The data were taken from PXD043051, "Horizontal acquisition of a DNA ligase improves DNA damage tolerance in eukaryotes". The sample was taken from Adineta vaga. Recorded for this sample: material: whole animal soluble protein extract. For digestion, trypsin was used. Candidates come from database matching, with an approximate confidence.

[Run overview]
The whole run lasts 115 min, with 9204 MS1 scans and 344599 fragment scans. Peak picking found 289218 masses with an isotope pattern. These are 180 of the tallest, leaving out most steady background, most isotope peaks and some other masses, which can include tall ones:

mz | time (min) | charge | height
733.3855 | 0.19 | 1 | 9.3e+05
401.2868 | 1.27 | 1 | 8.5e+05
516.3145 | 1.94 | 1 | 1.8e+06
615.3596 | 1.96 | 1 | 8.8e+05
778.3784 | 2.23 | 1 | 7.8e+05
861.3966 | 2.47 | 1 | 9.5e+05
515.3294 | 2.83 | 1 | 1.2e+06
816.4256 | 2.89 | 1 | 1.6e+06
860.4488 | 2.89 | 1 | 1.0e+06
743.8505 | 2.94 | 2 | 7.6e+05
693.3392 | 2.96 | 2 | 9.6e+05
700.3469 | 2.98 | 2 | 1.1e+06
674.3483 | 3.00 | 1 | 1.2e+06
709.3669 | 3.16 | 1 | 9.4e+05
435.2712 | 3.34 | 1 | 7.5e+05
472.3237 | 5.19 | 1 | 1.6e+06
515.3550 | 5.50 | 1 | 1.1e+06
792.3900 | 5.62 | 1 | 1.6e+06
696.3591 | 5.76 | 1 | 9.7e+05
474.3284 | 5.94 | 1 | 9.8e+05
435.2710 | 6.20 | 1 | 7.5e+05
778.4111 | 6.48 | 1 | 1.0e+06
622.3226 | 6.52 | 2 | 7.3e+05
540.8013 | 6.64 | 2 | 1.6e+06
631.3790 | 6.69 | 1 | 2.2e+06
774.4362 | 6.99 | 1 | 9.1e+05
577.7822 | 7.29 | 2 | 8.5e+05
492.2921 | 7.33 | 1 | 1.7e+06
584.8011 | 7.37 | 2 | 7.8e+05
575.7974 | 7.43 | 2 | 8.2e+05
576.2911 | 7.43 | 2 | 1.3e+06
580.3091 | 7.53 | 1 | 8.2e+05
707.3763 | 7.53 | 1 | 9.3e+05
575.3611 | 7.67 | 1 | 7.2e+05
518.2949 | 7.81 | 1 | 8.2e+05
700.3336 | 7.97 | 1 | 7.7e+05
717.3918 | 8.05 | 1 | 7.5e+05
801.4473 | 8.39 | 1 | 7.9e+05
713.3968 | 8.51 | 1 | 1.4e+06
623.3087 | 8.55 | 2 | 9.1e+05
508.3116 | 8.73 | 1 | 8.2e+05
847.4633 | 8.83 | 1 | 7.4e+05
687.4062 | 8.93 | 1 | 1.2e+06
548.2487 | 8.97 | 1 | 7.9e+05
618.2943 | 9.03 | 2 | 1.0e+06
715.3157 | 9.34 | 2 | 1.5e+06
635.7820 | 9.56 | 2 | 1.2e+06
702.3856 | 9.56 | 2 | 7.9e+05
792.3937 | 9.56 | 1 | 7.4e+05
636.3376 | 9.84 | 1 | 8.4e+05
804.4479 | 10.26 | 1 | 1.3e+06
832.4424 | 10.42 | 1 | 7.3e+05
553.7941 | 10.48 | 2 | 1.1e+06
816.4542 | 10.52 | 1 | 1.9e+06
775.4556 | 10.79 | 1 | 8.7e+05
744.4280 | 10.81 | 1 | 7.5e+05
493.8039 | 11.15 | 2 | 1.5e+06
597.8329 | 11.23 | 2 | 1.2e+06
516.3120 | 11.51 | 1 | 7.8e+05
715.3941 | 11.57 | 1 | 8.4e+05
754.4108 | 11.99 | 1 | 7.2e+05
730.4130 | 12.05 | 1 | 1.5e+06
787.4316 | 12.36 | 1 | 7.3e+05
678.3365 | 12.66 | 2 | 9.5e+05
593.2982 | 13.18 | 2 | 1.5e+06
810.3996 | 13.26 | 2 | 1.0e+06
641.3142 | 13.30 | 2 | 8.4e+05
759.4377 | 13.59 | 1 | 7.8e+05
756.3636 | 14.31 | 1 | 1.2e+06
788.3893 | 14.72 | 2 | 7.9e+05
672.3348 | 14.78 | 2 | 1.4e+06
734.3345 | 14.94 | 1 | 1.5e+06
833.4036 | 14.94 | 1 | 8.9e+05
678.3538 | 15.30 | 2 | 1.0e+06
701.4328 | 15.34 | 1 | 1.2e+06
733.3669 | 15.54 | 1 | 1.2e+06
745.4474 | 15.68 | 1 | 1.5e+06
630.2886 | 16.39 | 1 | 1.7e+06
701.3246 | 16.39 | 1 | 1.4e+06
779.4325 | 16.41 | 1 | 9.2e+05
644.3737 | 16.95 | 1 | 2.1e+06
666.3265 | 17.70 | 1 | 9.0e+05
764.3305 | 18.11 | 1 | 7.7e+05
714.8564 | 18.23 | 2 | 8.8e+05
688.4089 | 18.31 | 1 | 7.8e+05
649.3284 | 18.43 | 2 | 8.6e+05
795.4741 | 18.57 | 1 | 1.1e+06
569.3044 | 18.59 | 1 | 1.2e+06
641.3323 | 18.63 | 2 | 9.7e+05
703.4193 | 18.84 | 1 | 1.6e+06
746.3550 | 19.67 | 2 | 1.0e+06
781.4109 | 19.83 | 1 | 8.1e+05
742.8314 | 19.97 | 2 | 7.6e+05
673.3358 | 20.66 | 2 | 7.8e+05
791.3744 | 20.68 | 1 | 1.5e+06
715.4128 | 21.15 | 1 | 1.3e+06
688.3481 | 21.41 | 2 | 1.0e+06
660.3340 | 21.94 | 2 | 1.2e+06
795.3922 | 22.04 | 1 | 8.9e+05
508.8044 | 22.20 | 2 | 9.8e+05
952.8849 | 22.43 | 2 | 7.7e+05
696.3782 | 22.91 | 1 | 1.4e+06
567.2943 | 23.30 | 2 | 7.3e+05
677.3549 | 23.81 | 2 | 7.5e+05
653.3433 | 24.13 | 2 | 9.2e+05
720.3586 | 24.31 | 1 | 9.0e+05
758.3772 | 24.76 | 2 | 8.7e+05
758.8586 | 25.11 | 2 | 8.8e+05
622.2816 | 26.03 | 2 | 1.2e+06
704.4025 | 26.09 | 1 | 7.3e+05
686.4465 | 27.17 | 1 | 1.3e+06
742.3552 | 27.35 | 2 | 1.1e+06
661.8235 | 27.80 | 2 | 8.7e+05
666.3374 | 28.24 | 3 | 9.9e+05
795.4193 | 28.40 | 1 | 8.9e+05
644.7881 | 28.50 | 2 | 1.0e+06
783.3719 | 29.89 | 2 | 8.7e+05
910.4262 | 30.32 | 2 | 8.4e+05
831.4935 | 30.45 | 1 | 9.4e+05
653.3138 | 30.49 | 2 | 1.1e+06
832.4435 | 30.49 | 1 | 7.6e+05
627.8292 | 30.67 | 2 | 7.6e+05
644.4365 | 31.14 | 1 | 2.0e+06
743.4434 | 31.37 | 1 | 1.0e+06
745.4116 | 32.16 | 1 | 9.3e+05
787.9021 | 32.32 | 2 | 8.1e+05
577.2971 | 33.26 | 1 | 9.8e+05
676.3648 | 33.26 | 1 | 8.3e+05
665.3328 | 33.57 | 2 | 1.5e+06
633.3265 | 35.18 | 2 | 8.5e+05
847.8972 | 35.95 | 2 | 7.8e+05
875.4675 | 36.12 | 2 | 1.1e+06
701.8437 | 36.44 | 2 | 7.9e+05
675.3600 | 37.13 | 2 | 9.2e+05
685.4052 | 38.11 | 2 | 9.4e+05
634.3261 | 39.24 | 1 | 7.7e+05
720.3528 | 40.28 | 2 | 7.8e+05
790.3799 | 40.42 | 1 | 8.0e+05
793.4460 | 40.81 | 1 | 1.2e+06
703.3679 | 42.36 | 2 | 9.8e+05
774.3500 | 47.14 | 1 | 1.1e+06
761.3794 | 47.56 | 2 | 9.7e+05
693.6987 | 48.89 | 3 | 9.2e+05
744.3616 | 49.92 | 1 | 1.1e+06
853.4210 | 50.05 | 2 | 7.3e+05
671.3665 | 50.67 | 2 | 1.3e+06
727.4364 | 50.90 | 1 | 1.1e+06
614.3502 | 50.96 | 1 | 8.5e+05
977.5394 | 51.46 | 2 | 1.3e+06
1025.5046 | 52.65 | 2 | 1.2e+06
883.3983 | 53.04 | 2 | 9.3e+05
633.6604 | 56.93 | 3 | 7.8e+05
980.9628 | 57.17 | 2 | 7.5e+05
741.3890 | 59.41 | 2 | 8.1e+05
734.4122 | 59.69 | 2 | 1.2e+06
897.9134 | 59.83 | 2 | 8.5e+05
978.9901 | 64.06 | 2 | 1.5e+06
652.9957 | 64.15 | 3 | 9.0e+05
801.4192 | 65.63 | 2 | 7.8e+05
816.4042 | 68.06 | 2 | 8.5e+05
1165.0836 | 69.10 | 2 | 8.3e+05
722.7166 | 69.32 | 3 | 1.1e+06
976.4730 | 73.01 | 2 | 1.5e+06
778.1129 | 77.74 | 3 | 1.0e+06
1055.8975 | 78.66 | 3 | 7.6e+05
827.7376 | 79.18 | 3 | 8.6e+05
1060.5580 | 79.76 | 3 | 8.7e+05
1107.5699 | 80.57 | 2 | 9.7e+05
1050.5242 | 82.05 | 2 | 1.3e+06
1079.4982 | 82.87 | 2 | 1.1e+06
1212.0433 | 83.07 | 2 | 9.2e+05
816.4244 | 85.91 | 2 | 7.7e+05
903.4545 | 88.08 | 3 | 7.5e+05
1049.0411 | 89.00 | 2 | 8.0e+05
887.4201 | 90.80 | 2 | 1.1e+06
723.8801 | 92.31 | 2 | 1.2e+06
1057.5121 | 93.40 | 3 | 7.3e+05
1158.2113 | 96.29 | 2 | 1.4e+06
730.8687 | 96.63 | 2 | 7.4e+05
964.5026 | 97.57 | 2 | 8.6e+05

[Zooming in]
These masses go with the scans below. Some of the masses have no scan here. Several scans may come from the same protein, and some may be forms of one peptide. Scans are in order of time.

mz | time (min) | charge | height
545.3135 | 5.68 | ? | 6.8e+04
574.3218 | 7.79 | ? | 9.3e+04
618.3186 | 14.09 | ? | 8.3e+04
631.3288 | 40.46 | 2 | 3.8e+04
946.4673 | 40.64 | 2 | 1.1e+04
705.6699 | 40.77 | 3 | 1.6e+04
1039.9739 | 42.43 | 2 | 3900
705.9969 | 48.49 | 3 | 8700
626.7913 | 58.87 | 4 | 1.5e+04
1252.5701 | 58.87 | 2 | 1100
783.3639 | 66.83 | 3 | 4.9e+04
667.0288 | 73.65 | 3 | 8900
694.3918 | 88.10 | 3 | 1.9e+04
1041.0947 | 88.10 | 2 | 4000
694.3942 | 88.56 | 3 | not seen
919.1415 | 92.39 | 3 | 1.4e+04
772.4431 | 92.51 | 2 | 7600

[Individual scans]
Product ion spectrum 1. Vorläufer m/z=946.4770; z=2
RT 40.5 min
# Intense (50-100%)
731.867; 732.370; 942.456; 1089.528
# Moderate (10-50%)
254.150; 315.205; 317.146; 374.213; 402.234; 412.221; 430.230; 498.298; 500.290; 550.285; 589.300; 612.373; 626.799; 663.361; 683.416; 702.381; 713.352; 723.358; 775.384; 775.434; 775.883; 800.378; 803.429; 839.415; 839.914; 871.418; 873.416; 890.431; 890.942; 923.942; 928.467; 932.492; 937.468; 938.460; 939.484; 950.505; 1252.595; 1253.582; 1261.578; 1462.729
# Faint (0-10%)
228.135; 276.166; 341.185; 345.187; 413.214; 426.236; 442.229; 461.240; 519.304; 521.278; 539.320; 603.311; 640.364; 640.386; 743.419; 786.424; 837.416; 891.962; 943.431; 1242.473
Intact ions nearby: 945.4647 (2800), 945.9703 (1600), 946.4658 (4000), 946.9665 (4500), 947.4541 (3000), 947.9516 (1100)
Proposed peptide: ITGASPLYFAASYHHTR
Confidence in the match: high, 99%
Source protein: a variant or close relative of Uncharacterized protein (XAT740_LOCUS20730, A0A814SFY7, Adineta ricciae)
Ions assigned: b3-H2O at 254.150; y2 at 276.166; internal TGAS at 317.146; a5 at 402.234; b5-H2O at 412.221; b5 at 430.230; internal SPLY at 461.240; internal PLYF at 521.278; y4 at 550.285; a7 at 612.373; y10(2+) at 626.799; b7 at 640.364; y5 at 713.352; y12-NH3(2+) at 723.358; y12(2+) at 731.867; y12(2+) 13C at 732.370; y13(2+) at 775.384; a8 at 775.434; y13(2+) 13C at 775.883; y6 at 800.378; b8 at 803.429; y15(2+) at 839.415; y7 at 871.418; b9-H2O at 932.492; precursor-H2O(2+) at 937.468; y8 at 942.456; b9 at 950.505; y9 at 1089.528; y10 at 1252.595; y12 at 1462.729

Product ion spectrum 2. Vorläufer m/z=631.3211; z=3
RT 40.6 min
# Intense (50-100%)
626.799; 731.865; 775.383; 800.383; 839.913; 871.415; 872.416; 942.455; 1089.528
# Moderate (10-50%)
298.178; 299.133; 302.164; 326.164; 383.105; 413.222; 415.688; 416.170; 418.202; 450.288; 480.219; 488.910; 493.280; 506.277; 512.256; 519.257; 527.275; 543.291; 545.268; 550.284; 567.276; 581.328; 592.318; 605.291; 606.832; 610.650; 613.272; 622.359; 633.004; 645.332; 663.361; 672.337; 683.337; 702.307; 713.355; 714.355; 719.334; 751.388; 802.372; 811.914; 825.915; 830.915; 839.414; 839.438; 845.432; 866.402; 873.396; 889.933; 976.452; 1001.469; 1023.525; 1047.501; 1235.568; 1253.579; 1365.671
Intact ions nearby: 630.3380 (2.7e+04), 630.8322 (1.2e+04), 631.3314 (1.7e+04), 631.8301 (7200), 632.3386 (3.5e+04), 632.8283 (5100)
The same neutral mass as scan 1, in a different charge state and at about the same time. The peaks in common include that scan's y6, y7, y8, y9, y10(2+), y12(2+), y13(2+) and y15(2+).
Proposed peptide: ITGASPLYFAASYHHTR
Confidence in the match: high, 99%
Source protein: a variant or close relative of Uncharacterized protein (XAT740_LOCUS20730, A0A814SFY7, Adineta ricciae)
Ions assigned: internal SPL at 298.178; y3 at 413.222; b6 at 527.275; y9(2+) at 545.268; y4 at 550.284; internal PLYFA at 592.318; b7-H2O at 622.359; y10(2+) at 626.799; y11(2+) at 683.337; y5 at 713.355; y12(2+) at 731.865; y13(2+) at 775.383; y6 at 800.383; y14-NH3(2+) at 802.372; y15(2+) at 839.414; y15(2+) 13C at 839.913; y7 at 871.415; y16(2+) at 889.933; y8 at 942.455; y9 at 1089.528; y10-NH3 at 1235.568; y11 at 1365.671

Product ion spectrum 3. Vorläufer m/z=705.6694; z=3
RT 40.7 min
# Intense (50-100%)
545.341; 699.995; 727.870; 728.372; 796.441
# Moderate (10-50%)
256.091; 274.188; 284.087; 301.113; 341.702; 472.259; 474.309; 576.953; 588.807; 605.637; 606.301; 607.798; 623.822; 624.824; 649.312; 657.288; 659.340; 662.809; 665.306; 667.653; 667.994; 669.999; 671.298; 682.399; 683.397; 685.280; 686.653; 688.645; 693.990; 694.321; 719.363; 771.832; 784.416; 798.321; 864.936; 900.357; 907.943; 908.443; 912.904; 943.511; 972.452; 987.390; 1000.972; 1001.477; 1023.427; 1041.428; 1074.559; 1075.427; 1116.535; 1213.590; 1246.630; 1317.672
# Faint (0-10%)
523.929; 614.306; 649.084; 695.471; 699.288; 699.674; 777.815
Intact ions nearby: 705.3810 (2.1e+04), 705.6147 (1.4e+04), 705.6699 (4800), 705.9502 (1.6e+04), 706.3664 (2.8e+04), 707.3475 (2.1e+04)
Proposed peptide: NGESC(+57.02)LHAATMFNHASIVR
Confidence in the match: high, 99%
Source protein: Uncharacterized protein (XAT740_LOCUS20730, A0A814SFY7, Adineta ricciae)
Ions assigned: y2 at 274.188; b3-NH3 at 284.087; b3 at 301.113; y6(2+) at 341.702; y8(2+) at 472.259; y5 at 545.341; y11(2+) at 623.822; y12(2+) at 659.340; y18(3+) at 667.653; y18(3+) 13C at 667.994; y6 at 682.399; precursor-NH3(3+) at 699.995; y13-NH3(2+) at 719.363; y13(2+) at 727.870; y13(2+) 13C at 728.372; y14(2+) at 784.416; y7 at 796.441; b7 at 798.321; y16(2+) at 907.943; y16(2+) 13C at 908.443; y8 at 943.511; y18(2+) at 1000.972; y18(2+) 13C at 1001.477; b10-H2O at 1023.427; y9 at 1074.559; y11 at 1246.630; y12 at 1317.672

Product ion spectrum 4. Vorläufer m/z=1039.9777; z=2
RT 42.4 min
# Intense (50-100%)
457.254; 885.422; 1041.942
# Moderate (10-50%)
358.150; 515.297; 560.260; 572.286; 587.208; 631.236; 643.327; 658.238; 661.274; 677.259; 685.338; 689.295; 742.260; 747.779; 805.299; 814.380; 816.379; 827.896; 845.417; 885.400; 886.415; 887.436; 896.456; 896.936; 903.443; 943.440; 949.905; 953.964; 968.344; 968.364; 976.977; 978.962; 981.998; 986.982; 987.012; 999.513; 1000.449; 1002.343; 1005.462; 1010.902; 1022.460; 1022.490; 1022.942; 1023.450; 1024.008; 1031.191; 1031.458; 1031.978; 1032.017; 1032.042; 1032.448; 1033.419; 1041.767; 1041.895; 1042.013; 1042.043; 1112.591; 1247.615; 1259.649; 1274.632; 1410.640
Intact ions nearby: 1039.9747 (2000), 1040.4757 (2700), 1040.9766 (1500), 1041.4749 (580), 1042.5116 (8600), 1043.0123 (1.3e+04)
Proposed peptide: GHYSC(+57.02)AEYLLANGADPNAR
Confidence in the match: fairly high, 90%
Source protein: Uncharacterized protein (XAT740_LOCUS20730, A0A814SFY7, Adineta ricciae)
Ions assigned: b3 at 358.150; y4 at 457.254; y5 at 572.286; b5-H2O at 587.208; y6 at 643.327; b6-H2O at 658.238; b7 at 805.299; y8 at 814.380; y9 at 885.422; b8 at 968.364; precursor-NH3(2+) at 1031.458; y12 at 1274.632

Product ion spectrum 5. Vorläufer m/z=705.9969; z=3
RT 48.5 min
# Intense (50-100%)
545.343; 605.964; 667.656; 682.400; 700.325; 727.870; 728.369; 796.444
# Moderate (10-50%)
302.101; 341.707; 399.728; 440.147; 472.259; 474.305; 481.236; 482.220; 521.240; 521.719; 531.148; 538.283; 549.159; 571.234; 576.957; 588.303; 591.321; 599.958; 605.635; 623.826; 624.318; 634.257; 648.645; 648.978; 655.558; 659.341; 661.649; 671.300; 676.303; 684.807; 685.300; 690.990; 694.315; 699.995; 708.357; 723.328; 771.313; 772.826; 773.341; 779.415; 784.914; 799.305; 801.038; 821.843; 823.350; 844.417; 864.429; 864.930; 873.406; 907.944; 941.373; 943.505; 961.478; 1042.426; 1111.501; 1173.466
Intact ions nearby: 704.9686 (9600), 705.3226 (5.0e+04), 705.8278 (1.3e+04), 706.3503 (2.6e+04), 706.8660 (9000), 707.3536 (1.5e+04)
Compared with scan 3, this peptide measures about 0.98 Da heavier. Shared peaks include that scan's y7, y8, y8(2+), y11(2+), y12(2+), y13(2+), y16(2+) and y18(3+). Moved by the same mass: scan 3's b3 to 302.101, b7 to 799.305.
Proposed peptide: N(+0.98)GESC(+57.02)LHAATMFNHASIVR
Confidence in the match: high, 98%
Source protein: Uncharacterized protein (XAT740_LOCUS20730, A0A814SFY7, Adineta ricciae)
Ions assigned: b3 at 302.101; y6(2+) at 341.707; y8(2+) at 472.259; y4 at 474.305; internal C(+57.02)LHA at 482.220; b10(2+) at 521.719; b5-H2O at 531.148; y5 at 545.343; b5 at 549.159; y10(2+) at 588.303; y16(3+) at 605.635; y11(2+) at 623.826; y17(3+) at 648.645; y17(3+) 13C at 648.978; y12(2+) at 659.341; y18(3+) at 667.656; y6 at 682.400; precursor-H2O(3+) at 699.995; precursor-NH3(3+) at 700.325; y13(2+) at 727.870; y13(2+) 13C at 728.369; a7 at 771.313; y7-NH3 at 779.415; y7 at 796.444; b7 at 799.305; b15(2+) at 821.843; y15(2+) at 864.429; y15(2+) 13C at 864.930; y16(2+) at 907.944; b9 at 941.373; y8 at 943.505; b10 at 1042.426; b11 at 1173.466

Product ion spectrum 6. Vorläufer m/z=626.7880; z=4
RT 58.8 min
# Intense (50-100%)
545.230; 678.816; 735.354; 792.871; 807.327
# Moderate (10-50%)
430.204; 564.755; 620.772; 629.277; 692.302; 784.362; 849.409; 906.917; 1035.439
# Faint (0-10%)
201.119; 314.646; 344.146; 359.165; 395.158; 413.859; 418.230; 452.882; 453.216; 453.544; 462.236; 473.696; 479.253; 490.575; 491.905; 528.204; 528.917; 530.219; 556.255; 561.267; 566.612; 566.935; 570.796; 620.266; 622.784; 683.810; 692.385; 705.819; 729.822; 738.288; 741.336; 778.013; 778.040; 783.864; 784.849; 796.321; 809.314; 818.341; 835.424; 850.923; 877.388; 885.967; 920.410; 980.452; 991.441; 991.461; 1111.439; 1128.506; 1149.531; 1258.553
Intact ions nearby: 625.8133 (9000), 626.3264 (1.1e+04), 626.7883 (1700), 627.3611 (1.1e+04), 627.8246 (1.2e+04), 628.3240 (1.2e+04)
Proposed peptide: RSDADFDLDLVEHEERDEWK
Confidence in the match: high, 99%
Source protein: Uncharacterized protein (XAT740_LOCUS20730, A0A814SFY7, Adineta ricciae)
Ions assigned: internal DLD at 344.146; b3 at 359.165; b7-H2O(2+) at 395.158; b4 at 430.204; y10(3+) at 452.882; y10(3+) 13C at 453.216; y3 at 462.236; y11(3+) at 490.575; b5-NH3 at 528.204; y12(3+) at 528.917; internal EERD at 530.219; b5 at 545.230; y8(2+) at 564.755; y13(3+) at 566.612; y9-H2O(2+) at 620.266; y9-NH3(2+) at 620.772; y9(2+) at 629.277; y10(2+) at 678.816; b6 at 692.302; y11(2+) at 735.354; y12-H2O(2+) at 783.864; y12-NH3(2+) at 784.362; y12(2+) at 792.871; b7 at 807.327; y13(2+) at 849.409; b15-H2O(2+) at 877.388; y14(2+) at 906.917; b8 at 920.410; y15(2+) at 980.452; y7 at 991.441; b9 at 1035.439; y8 at 1128.506

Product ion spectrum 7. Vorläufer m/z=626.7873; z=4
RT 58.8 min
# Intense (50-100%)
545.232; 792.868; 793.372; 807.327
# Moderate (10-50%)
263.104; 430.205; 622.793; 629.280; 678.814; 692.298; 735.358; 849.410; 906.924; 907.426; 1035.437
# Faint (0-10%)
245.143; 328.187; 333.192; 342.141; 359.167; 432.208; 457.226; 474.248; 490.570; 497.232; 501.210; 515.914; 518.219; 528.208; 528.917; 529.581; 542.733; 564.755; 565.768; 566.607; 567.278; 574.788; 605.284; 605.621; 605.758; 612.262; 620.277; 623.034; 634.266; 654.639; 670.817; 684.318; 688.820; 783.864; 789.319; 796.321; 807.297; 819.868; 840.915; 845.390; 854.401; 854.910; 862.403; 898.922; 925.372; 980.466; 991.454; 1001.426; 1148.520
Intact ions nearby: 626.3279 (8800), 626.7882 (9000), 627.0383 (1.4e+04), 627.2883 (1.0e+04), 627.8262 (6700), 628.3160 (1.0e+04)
The same precursor as scan 6 and at about the same time. The peaks in common include that scan's y11(2+), y11(3+), y12(2+), y12(3+), y13(2+), y13(3+), y14(2+) and y15(2+).
Proposed peptide: RSDADFDLDLVEHEERDEWK
Confidence in the match: high, 99%
Source protein: Uncharacterized protein (XAT740_LOCUS20730, A0A814SFY7, Adineta ricciae)
Ions assigned: internal DF at 263.104; internal DLV at 328.187; y2 at 333.192; b3-NH3 at 342.141; b3 at 359.167; b4 at 430.205; internal DLDL at 457.226; y11(3+) at 490.570; b9(2+) at 518.219; b5-NH3 at 528.208; y12(3+) at 528.917; b5 at 545.232; y8(2+) at 564.755; b10-H2O(2+) at 565.768; y13(3+) at 566.607; y9-H2O(2+) at 620.277; y9(2+) at 629.280; y10(2+) at 678.814; b12(2+) at 688.820; b6 at 692.298; y11(2+) at 735.358; y12-H2O(2+) at 783.864; b7-H2O at 789.319; y12(2+) at 792.868; y12(2+) 13C at 793.372; b7 at 807.327; y6-NH3 at 845.390; y13(2+) at 849.410; y6 at 862.403; y14(2+) at 906.924; y14(2+) 13C at 907.426; y15(2+) at 980.466; y7 at 991.454; b9 at 1035.437; b10 at 1148.520

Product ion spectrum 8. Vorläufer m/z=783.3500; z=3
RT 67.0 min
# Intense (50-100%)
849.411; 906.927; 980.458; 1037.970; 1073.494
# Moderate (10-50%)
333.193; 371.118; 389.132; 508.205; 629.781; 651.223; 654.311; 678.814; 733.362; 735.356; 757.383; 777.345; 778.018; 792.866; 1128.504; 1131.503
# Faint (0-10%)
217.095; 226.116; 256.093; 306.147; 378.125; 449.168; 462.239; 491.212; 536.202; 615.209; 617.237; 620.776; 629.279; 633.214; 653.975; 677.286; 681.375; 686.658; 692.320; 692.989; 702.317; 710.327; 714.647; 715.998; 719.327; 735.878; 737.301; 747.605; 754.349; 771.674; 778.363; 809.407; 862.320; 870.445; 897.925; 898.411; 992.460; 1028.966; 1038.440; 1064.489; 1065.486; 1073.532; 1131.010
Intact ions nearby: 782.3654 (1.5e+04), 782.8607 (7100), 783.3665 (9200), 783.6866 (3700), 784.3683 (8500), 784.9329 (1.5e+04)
Compared with scan 7, this peptide measures about 156.09 Da lighter. The peaks in common include that scan's y2, y9(2+), y10(2+), y11(2+), y12(2+), y13(2+), y14(2+) and y15(2+). Moved by the same mass: scan 7's b5 to 389.132 (b4 here), b6 to 536.202 (b5 here), b7 to 651.223 (b6 here).
Proposed peptide: SDADFDLDLVEHEERDEWK
Confidence in the match: high, 99%
Source protein: Uncharacterized protein (XAT740_LOCUS20730, A0A814SFY7, Adineta ricciae)
Ions assigned: b3-H2O at 256.093; y2 at 333.193; b4-H2O at 371.118; b4 at 389.132; internal DADF at 449.168; y3 at 462.239; internal DFDL at 491.212; a5 at 508.205; b5 at 536.202; y9(2+) at 629.279; y9(2+) 13C at 629.781; b6-H2O at 633.214; b6 at 651.223; y10(2+) at 678.814; y16(3+) at 692.320; y17(3+) at 715.998; y5 at 733.362; y11(2+) at 735.356; precursor-H2O(3+) at 777.345; y12(2+) at 792.866; y13(2+) at 849.411; y14-H2O(2+) at 897.925; y14-NH3(2+) at 898.411; y14(2+) at 906.927; y15(2+) at 980.458; y16-H2O(2+) at 1028.966; y16(2+) at 1037.970; y17-H2O(2+) at 1064.489; y17(2+) at 1073.494; y8 at 1128.504; y18(2+) at 1131.010; y18(2+) 13C at 1131.503

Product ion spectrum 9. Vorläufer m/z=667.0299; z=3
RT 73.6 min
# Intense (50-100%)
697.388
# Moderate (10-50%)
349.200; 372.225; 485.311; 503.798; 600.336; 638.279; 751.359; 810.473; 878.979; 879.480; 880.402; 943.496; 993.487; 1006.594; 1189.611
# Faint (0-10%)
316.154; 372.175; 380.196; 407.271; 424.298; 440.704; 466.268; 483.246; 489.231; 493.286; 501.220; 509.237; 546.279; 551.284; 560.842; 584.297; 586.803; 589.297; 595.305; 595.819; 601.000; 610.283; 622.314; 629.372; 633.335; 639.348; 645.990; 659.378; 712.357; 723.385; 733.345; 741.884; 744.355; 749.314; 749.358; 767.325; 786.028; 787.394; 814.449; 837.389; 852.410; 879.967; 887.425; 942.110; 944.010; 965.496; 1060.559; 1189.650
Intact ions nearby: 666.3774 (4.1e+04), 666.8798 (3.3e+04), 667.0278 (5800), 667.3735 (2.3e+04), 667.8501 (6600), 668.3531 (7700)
Proposed peptide: LEEEIEHIPVLPDLPAGK
Confidence in the match: high, 98%
Source protein: Uncharacterized protein (XAT740_LOCUS20730, A0A814SFY7, Adineta ricciae)
Ions assigned: y7(2+) at 349.200; b3 at 372.175; y4 at 372.225; internal IEH at 380.196; b7(2+) at 440.704; y5 at 485.311; b4 at 501.220; y10(2+) at 503.798; internal EIEH at 509.237; internal PDLPAG at 551.284; b10(2+) at 595.305; y6 at 600.336; y7 at 697.388; y8 at 810.473; y15(2+) at 814.449; a7 at 852.410; y16(2+) at 878.979; y16(2+) 13C at 879.480; b7 at 880.402; y17(2+) at 943.496; a8 at 965.496; b8 at 993.487; y10 at 1006.594; b10 at 1189.611

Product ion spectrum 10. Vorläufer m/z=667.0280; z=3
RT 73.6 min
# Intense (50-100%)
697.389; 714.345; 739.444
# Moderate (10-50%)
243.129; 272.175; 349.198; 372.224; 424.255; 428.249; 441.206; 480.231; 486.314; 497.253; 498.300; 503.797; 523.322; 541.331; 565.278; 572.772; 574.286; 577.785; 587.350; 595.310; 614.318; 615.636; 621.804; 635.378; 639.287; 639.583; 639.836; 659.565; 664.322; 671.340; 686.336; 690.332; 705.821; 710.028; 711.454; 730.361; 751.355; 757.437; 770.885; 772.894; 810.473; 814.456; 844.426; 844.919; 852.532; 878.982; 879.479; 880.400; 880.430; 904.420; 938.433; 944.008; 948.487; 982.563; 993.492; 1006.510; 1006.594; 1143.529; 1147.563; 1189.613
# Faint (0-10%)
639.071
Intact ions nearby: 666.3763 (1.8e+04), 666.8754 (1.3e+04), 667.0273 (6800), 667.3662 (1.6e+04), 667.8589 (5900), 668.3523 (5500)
The same precursor as scan 9 and at about the same time. Shared peaks include that scan's y4, y7, y7(2+), y8, y10, y10(2+), y15(2+) and y16(2+).
Proposed peptide: LEEEIEHIPVLPDLPAGK
Confidence in the match: fairly high, 90%
Source protein: Uncharacterized protein (XAT740_LOCUS20730, A0A814SFY7, Adineta ricciae)
Ions assigned: y7(2+) at 349.198; y4 at 372.224; b8(2+) at 497.253; y10(2+) at 503.797; b10(2+) at 595.310; internal PVLPDL at 635.378; y7 at 697.389; y8 at 810.473; y15(2+) at 814.456; y16(2+) at 878.982; y16(2+) 13C at 879.479; b7 at 880.400; b8 at 993.492; y10 at 1006.594; b10 at 1189.613

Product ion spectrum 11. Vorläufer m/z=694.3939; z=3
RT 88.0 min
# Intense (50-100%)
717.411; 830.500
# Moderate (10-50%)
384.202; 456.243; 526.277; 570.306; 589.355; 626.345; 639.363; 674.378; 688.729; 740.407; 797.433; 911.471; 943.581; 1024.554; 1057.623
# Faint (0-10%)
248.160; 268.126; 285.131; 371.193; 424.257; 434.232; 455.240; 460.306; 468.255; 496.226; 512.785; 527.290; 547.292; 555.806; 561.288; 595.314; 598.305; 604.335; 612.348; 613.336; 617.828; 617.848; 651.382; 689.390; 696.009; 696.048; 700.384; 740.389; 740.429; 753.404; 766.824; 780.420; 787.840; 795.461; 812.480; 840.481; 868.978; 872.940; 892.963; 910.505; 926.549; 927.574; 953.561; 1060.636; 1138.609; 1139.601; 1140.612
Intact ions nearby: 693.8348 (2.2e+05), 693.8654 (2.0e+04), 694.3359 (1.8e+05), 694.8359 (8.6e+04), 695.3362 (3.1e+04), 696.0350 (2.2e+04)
Proposed peptide: FHVAALTGNLNILQELVTK
Confidence in the match: high, 99%
Source protein: a variant or close relative of Uncharacterized protein (XAT740_LOCUS20730, A0A814SFY7, Adineta ricciae)
Ions assigned: y2 at 248.160; b2 at 285.131; internal LQE at 371.193; b3 at 384.202; b4 at 455.240; b9(2+) at 456.243; y4 at 460.306; b10(2+) at 512.785; b5 at 526.277; b11-NH3(2+) at 561.288; y5 at 589.355; b12-NH3(2+) at 617.828; b12(2+) at 626.345; b6 at 639.363; b13-NH3(2+) at 674.378; precursor-NH3(3+) at 688.729; y6-NH3 at 700.384; y6 at 717.411; b7 at 740.407; b8 at 797.433; y7-H2O at 812.480; y7 at 830.500; y16-H2O(2+) at 840.481; b9 at 911.471; y8-NH3 at 926.549; y8 at 943.581; b10 at 1024.554; y9 at 1057.623; b11 at 1138.609

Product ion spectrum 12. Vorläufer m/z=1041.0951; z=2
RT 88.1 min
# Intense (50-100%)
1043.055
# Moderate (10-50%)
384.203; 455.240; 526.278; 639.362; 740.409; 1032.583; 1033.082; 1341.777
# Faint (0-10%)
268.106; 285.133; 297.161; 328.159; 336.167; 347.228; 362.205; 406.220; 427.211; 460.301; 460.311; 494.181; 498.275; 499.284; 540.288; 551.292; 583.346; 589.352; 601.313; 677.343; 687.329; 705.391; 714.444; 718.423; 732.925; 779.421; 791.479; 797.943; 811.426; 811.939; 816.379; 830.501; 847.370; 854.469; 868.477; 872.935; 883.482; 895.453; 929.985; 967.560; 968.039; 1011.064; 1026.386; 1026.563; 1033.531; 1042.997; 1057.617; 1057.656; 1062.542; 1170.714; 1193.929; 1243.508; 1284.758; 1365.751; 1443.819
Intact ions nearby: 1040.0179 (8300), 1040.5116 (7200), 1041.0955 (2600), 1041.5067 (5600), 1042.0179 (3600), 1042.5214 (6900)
The same neutral mass as scan 11, at another charge and at about the same time. Recurring here: scan 11's b4, b5, b6, b7, y4, y5, y7 and y9.
Proposed peptide: FHVAALTGNLNILQELVTK
Confidence in the match: high, 99%
Source protein: a variant or close relative of Uncharacterized protein (XAT740_LOCUS20730, A0A814SFY7, Adineta ricciae)
Ions assigned: b2 at 285.133; y3 at 347.228; b3 at 384.203; b4 at 455.240; y4 at 460.311; b5 at 526.278; y5 at 589.352; b6 at 639.362; b7 at 740.409; b8-H2O at 779.421; b15(2+) at 811.426; y7 at 830.501; y18(2+) at 967.560; b18(2+) at 968.039; precursor-NH3(2+) at 1032.583; precursor-NH3(2+) 13C at 1033.082; y9 at 1057.617; y10 at 1170.714; y11 at 1284.758; y12 at 1341.777

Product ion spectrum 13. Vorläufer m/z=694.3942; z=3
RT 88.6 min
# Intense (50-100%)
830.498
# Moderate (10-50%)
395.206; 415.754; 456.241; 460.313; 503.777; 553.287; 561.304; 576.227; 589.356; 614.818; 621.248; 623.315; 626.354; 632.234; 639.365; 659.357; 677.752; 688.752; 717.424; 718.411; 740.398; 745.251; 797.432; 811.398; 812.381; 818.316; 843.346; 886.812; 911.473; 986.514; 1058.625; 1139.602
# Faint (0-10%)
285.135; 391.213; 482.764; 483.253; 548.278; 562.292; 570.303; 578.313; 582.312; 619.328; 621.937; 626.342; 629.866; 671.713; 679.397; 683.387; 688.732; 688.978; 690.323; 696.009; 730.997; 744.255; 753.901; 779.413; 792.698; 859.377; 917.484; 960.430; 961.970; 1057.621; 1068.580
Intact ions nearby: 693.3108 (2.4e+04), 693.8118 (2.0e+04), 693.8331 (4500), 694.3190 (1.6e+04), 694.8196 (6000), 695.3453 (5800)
The same precursor as scan 11. Shared peaks include that scan's b9, b9(2+), b12(2+), y4, y5, y6, y7 and y9.
Proposed peptide: FHVAALTGNLNILQELVTK
Confidence in the match: high, 99%
Source protein: a variant or close relative of Uncharacterized protein (XAT740_LOCUS20730, A0A814SFY7, Adineta ricciae)
Ions assigned: b2 at 285.135; y7(2+) at 415.754; b9(2+) at 456.241; y4 at 460.313; b10-H2O(2+) at 503.777; y5 at 589.356; b12(2+) at 626.342; b6 at 639.365; y6 at 717.424; b8-H2O at 779.413; b8 at 797.432; y7 at 830.498; b9 at 911.473; y9 at 1057.621

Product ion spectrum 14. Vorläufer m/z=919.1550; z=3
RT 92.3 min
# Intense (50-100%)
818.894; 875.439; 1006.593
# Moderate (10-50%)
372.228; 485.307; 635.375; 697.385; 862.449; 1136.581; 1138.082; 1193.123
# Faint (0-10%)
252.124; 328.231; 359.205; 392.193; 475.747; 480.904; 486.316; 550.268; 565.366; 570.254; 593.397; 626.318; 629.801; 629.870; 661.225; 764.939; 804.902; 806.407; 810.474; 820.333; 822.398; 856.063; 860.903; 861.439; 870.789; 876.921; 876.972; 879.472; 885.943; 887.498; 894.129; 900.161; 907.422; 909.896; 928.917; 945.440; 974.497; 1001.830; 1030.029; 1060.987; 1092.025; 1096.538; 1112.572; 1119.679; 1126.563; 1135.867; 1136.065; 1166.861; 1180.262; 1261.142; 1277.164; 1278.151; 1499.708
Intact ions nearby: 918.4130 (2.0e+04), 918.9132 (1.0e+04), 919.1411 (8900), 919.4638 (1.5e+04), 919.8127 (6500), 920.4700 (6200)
Against scan 9, the neutral mass is about 756.38 Da heavier. The peaks in common include scan 9's y4, y5, y7, y8 and y10. Moved by the same mass, divided by the ion's charge: scan 9's b7(2+) to 818.894 (b14(2+) here).
Proposed peptide: SAAELERLEEEIEHIPVLPDLPAGK
Confidence in the match: fairly high, 90%
Source protein: Uncharacterized protein (XAT740_LOCUS20730, A0A814SFY7, Adineta ricciae)
Ions assigned: y4 at 372.228; y5 at 485.307; internal PVLPDL at 635.375; y7 at 697.385; y8 at 810.474; b14(2+) at 818.894; b15(2+) at 875.439; y10 at 1006.593; b18(2+) at 1030.029; y11 at 1119.679; b20(2+) at 1136.065; b13 at 1499.708

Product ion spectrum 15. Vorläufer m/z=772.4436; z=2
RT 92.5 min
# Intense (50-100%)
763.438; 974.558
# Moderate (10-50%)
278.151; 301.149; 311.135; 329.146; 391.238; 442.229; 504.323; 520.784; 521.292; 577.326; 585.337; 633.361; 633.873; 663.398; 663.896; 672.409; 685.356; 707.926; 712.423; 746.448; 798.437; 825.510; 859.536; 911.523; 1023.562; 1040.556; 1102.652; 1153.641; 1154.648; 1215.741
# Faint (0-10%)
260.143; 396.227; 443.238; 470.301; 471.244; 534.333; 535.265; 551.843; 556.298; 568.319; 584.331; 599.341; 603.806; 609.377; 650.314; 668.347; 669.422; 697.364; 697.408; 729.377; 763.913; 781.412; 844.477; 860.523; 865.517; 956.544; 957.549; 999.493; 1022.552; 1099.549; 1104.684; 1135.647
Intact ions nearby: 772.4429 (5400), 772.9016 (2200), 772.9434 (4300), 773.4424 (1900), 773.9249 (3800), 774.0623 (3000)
Proposed peptide: EAQIKDILELLMK
Confidence in the match: high, 99%
Source protein: Uncharacterized protein (XAT740_LOCUS20730, A0A814SFY7, Adineta ricciae)
Ions assigned: y2-H2O at 260.143; y2 at 278.151; a3 at 301.149; b3-H2O at 311.135; b3 at 329.146; y3 at 391.238; b4 at 442.229; internal IKDI at 470.301; internal DILE at 471.244; y4 at 504.323; b9(2+) at 520.784; b10-H2O(2+) at 568.319; b10(2+) at 577.326; y5 at 633.361; b11(2+) at 633.873; y11-H2O(2+) at 663.398; y11-NH3(2+) at 663.896; y11(2+) at 672.409; b6 at 685.356; y12(2+) at 707.926; y6 at 746.448; precursor-H2O(2+) at 763.438; b7-NH3 at 781.412; b7 at 798.437; y7 at 859.536; b8 at 911.523; y8-H2O at 956.544; y8-NH3 at 957.549; y8 at 974.558; b9-H2O at 1022.552; b9 at 1040.556; y9 at 1102.652; b10-H2O at 1135.647; b10 at 1153.641; b10 13C at 1154.648; y10 at 1215.741

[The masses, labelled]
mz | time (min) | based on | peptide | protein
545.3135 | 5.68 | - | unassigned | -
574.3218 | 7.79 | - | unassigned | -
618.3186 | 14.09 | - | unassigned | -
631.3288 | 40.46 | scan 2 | ITGASPLYFAASYHHTR | a variant or close relative of Uncharacterized protein (A0A814SFY7)
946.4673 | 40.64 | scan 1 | ITGASPLYFAASYHHTR | a variant or close relative of Uncharacterized protein (A0A814SFY7)
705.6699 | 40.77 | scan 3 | NGESC(+57.02)LHAATMFNHASIVR | Uncharacterized protein (A0A814SFY7)
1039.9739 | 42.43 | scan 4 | GHYSC(+57.02)AEYLLANGADPNAR | Uncharacterized protein (A0A814SFY7)
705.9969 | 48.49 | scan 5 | N(+0.98)GESC(+57.02)LHAATMFNHASIVR | Uncharacterized protein (A0A814SFY7)
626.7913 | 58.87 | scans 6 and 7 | RSDADFDLDLVEHEERDEWK | Uncharacterized protein (A0A814SFY7)
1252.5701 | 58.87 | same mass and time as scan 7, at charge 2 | RSDADFDLDLVEHEERDEWK | Uncharacterized protein (A0A814SFY7)
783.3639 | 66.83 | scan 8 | SDADFDLDLVEHEERDEWK | Uncharacterized protein (A0A814SFY7)
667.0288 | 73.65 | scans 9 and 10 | LEEEIEHIPVLPDLPAGK | Uncharacterized protein (A0A814SFY7)
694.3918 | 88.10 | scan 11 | FHVAALTGNLNILQELVTK | a variant or close relative of Uncharacterized protein (A0A814SFY7)
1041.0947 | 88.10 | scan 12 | FHVAALTGNLNILQELVTK | a variant or close relative of Uncharacterized protein (A0A814SFY7)
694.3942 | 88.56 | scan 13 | FHVAALTGNLNILQELVTK | a variant or close relative of Uncharacterized protein (A0A814SFY7)
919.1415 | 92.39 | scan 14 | SAAELERLEEEIEHIPVLPDLPAGK | Uncharacterized protein (A0A814SFY7)
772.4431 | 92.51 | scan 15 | EAQIKDILELLMK | Uncharacterized protein (A0A814SFY7)

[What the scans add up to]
- Scans 1, 2, 3, 4, 5, 6, 7, 8, 9, 10, 11, 12, 13, 14 and 15: 9 peptides of Uncharacterized protein (XAT740_LOCUS20730, A0A814SFY7, Adineta ricciae) or of its close relatives.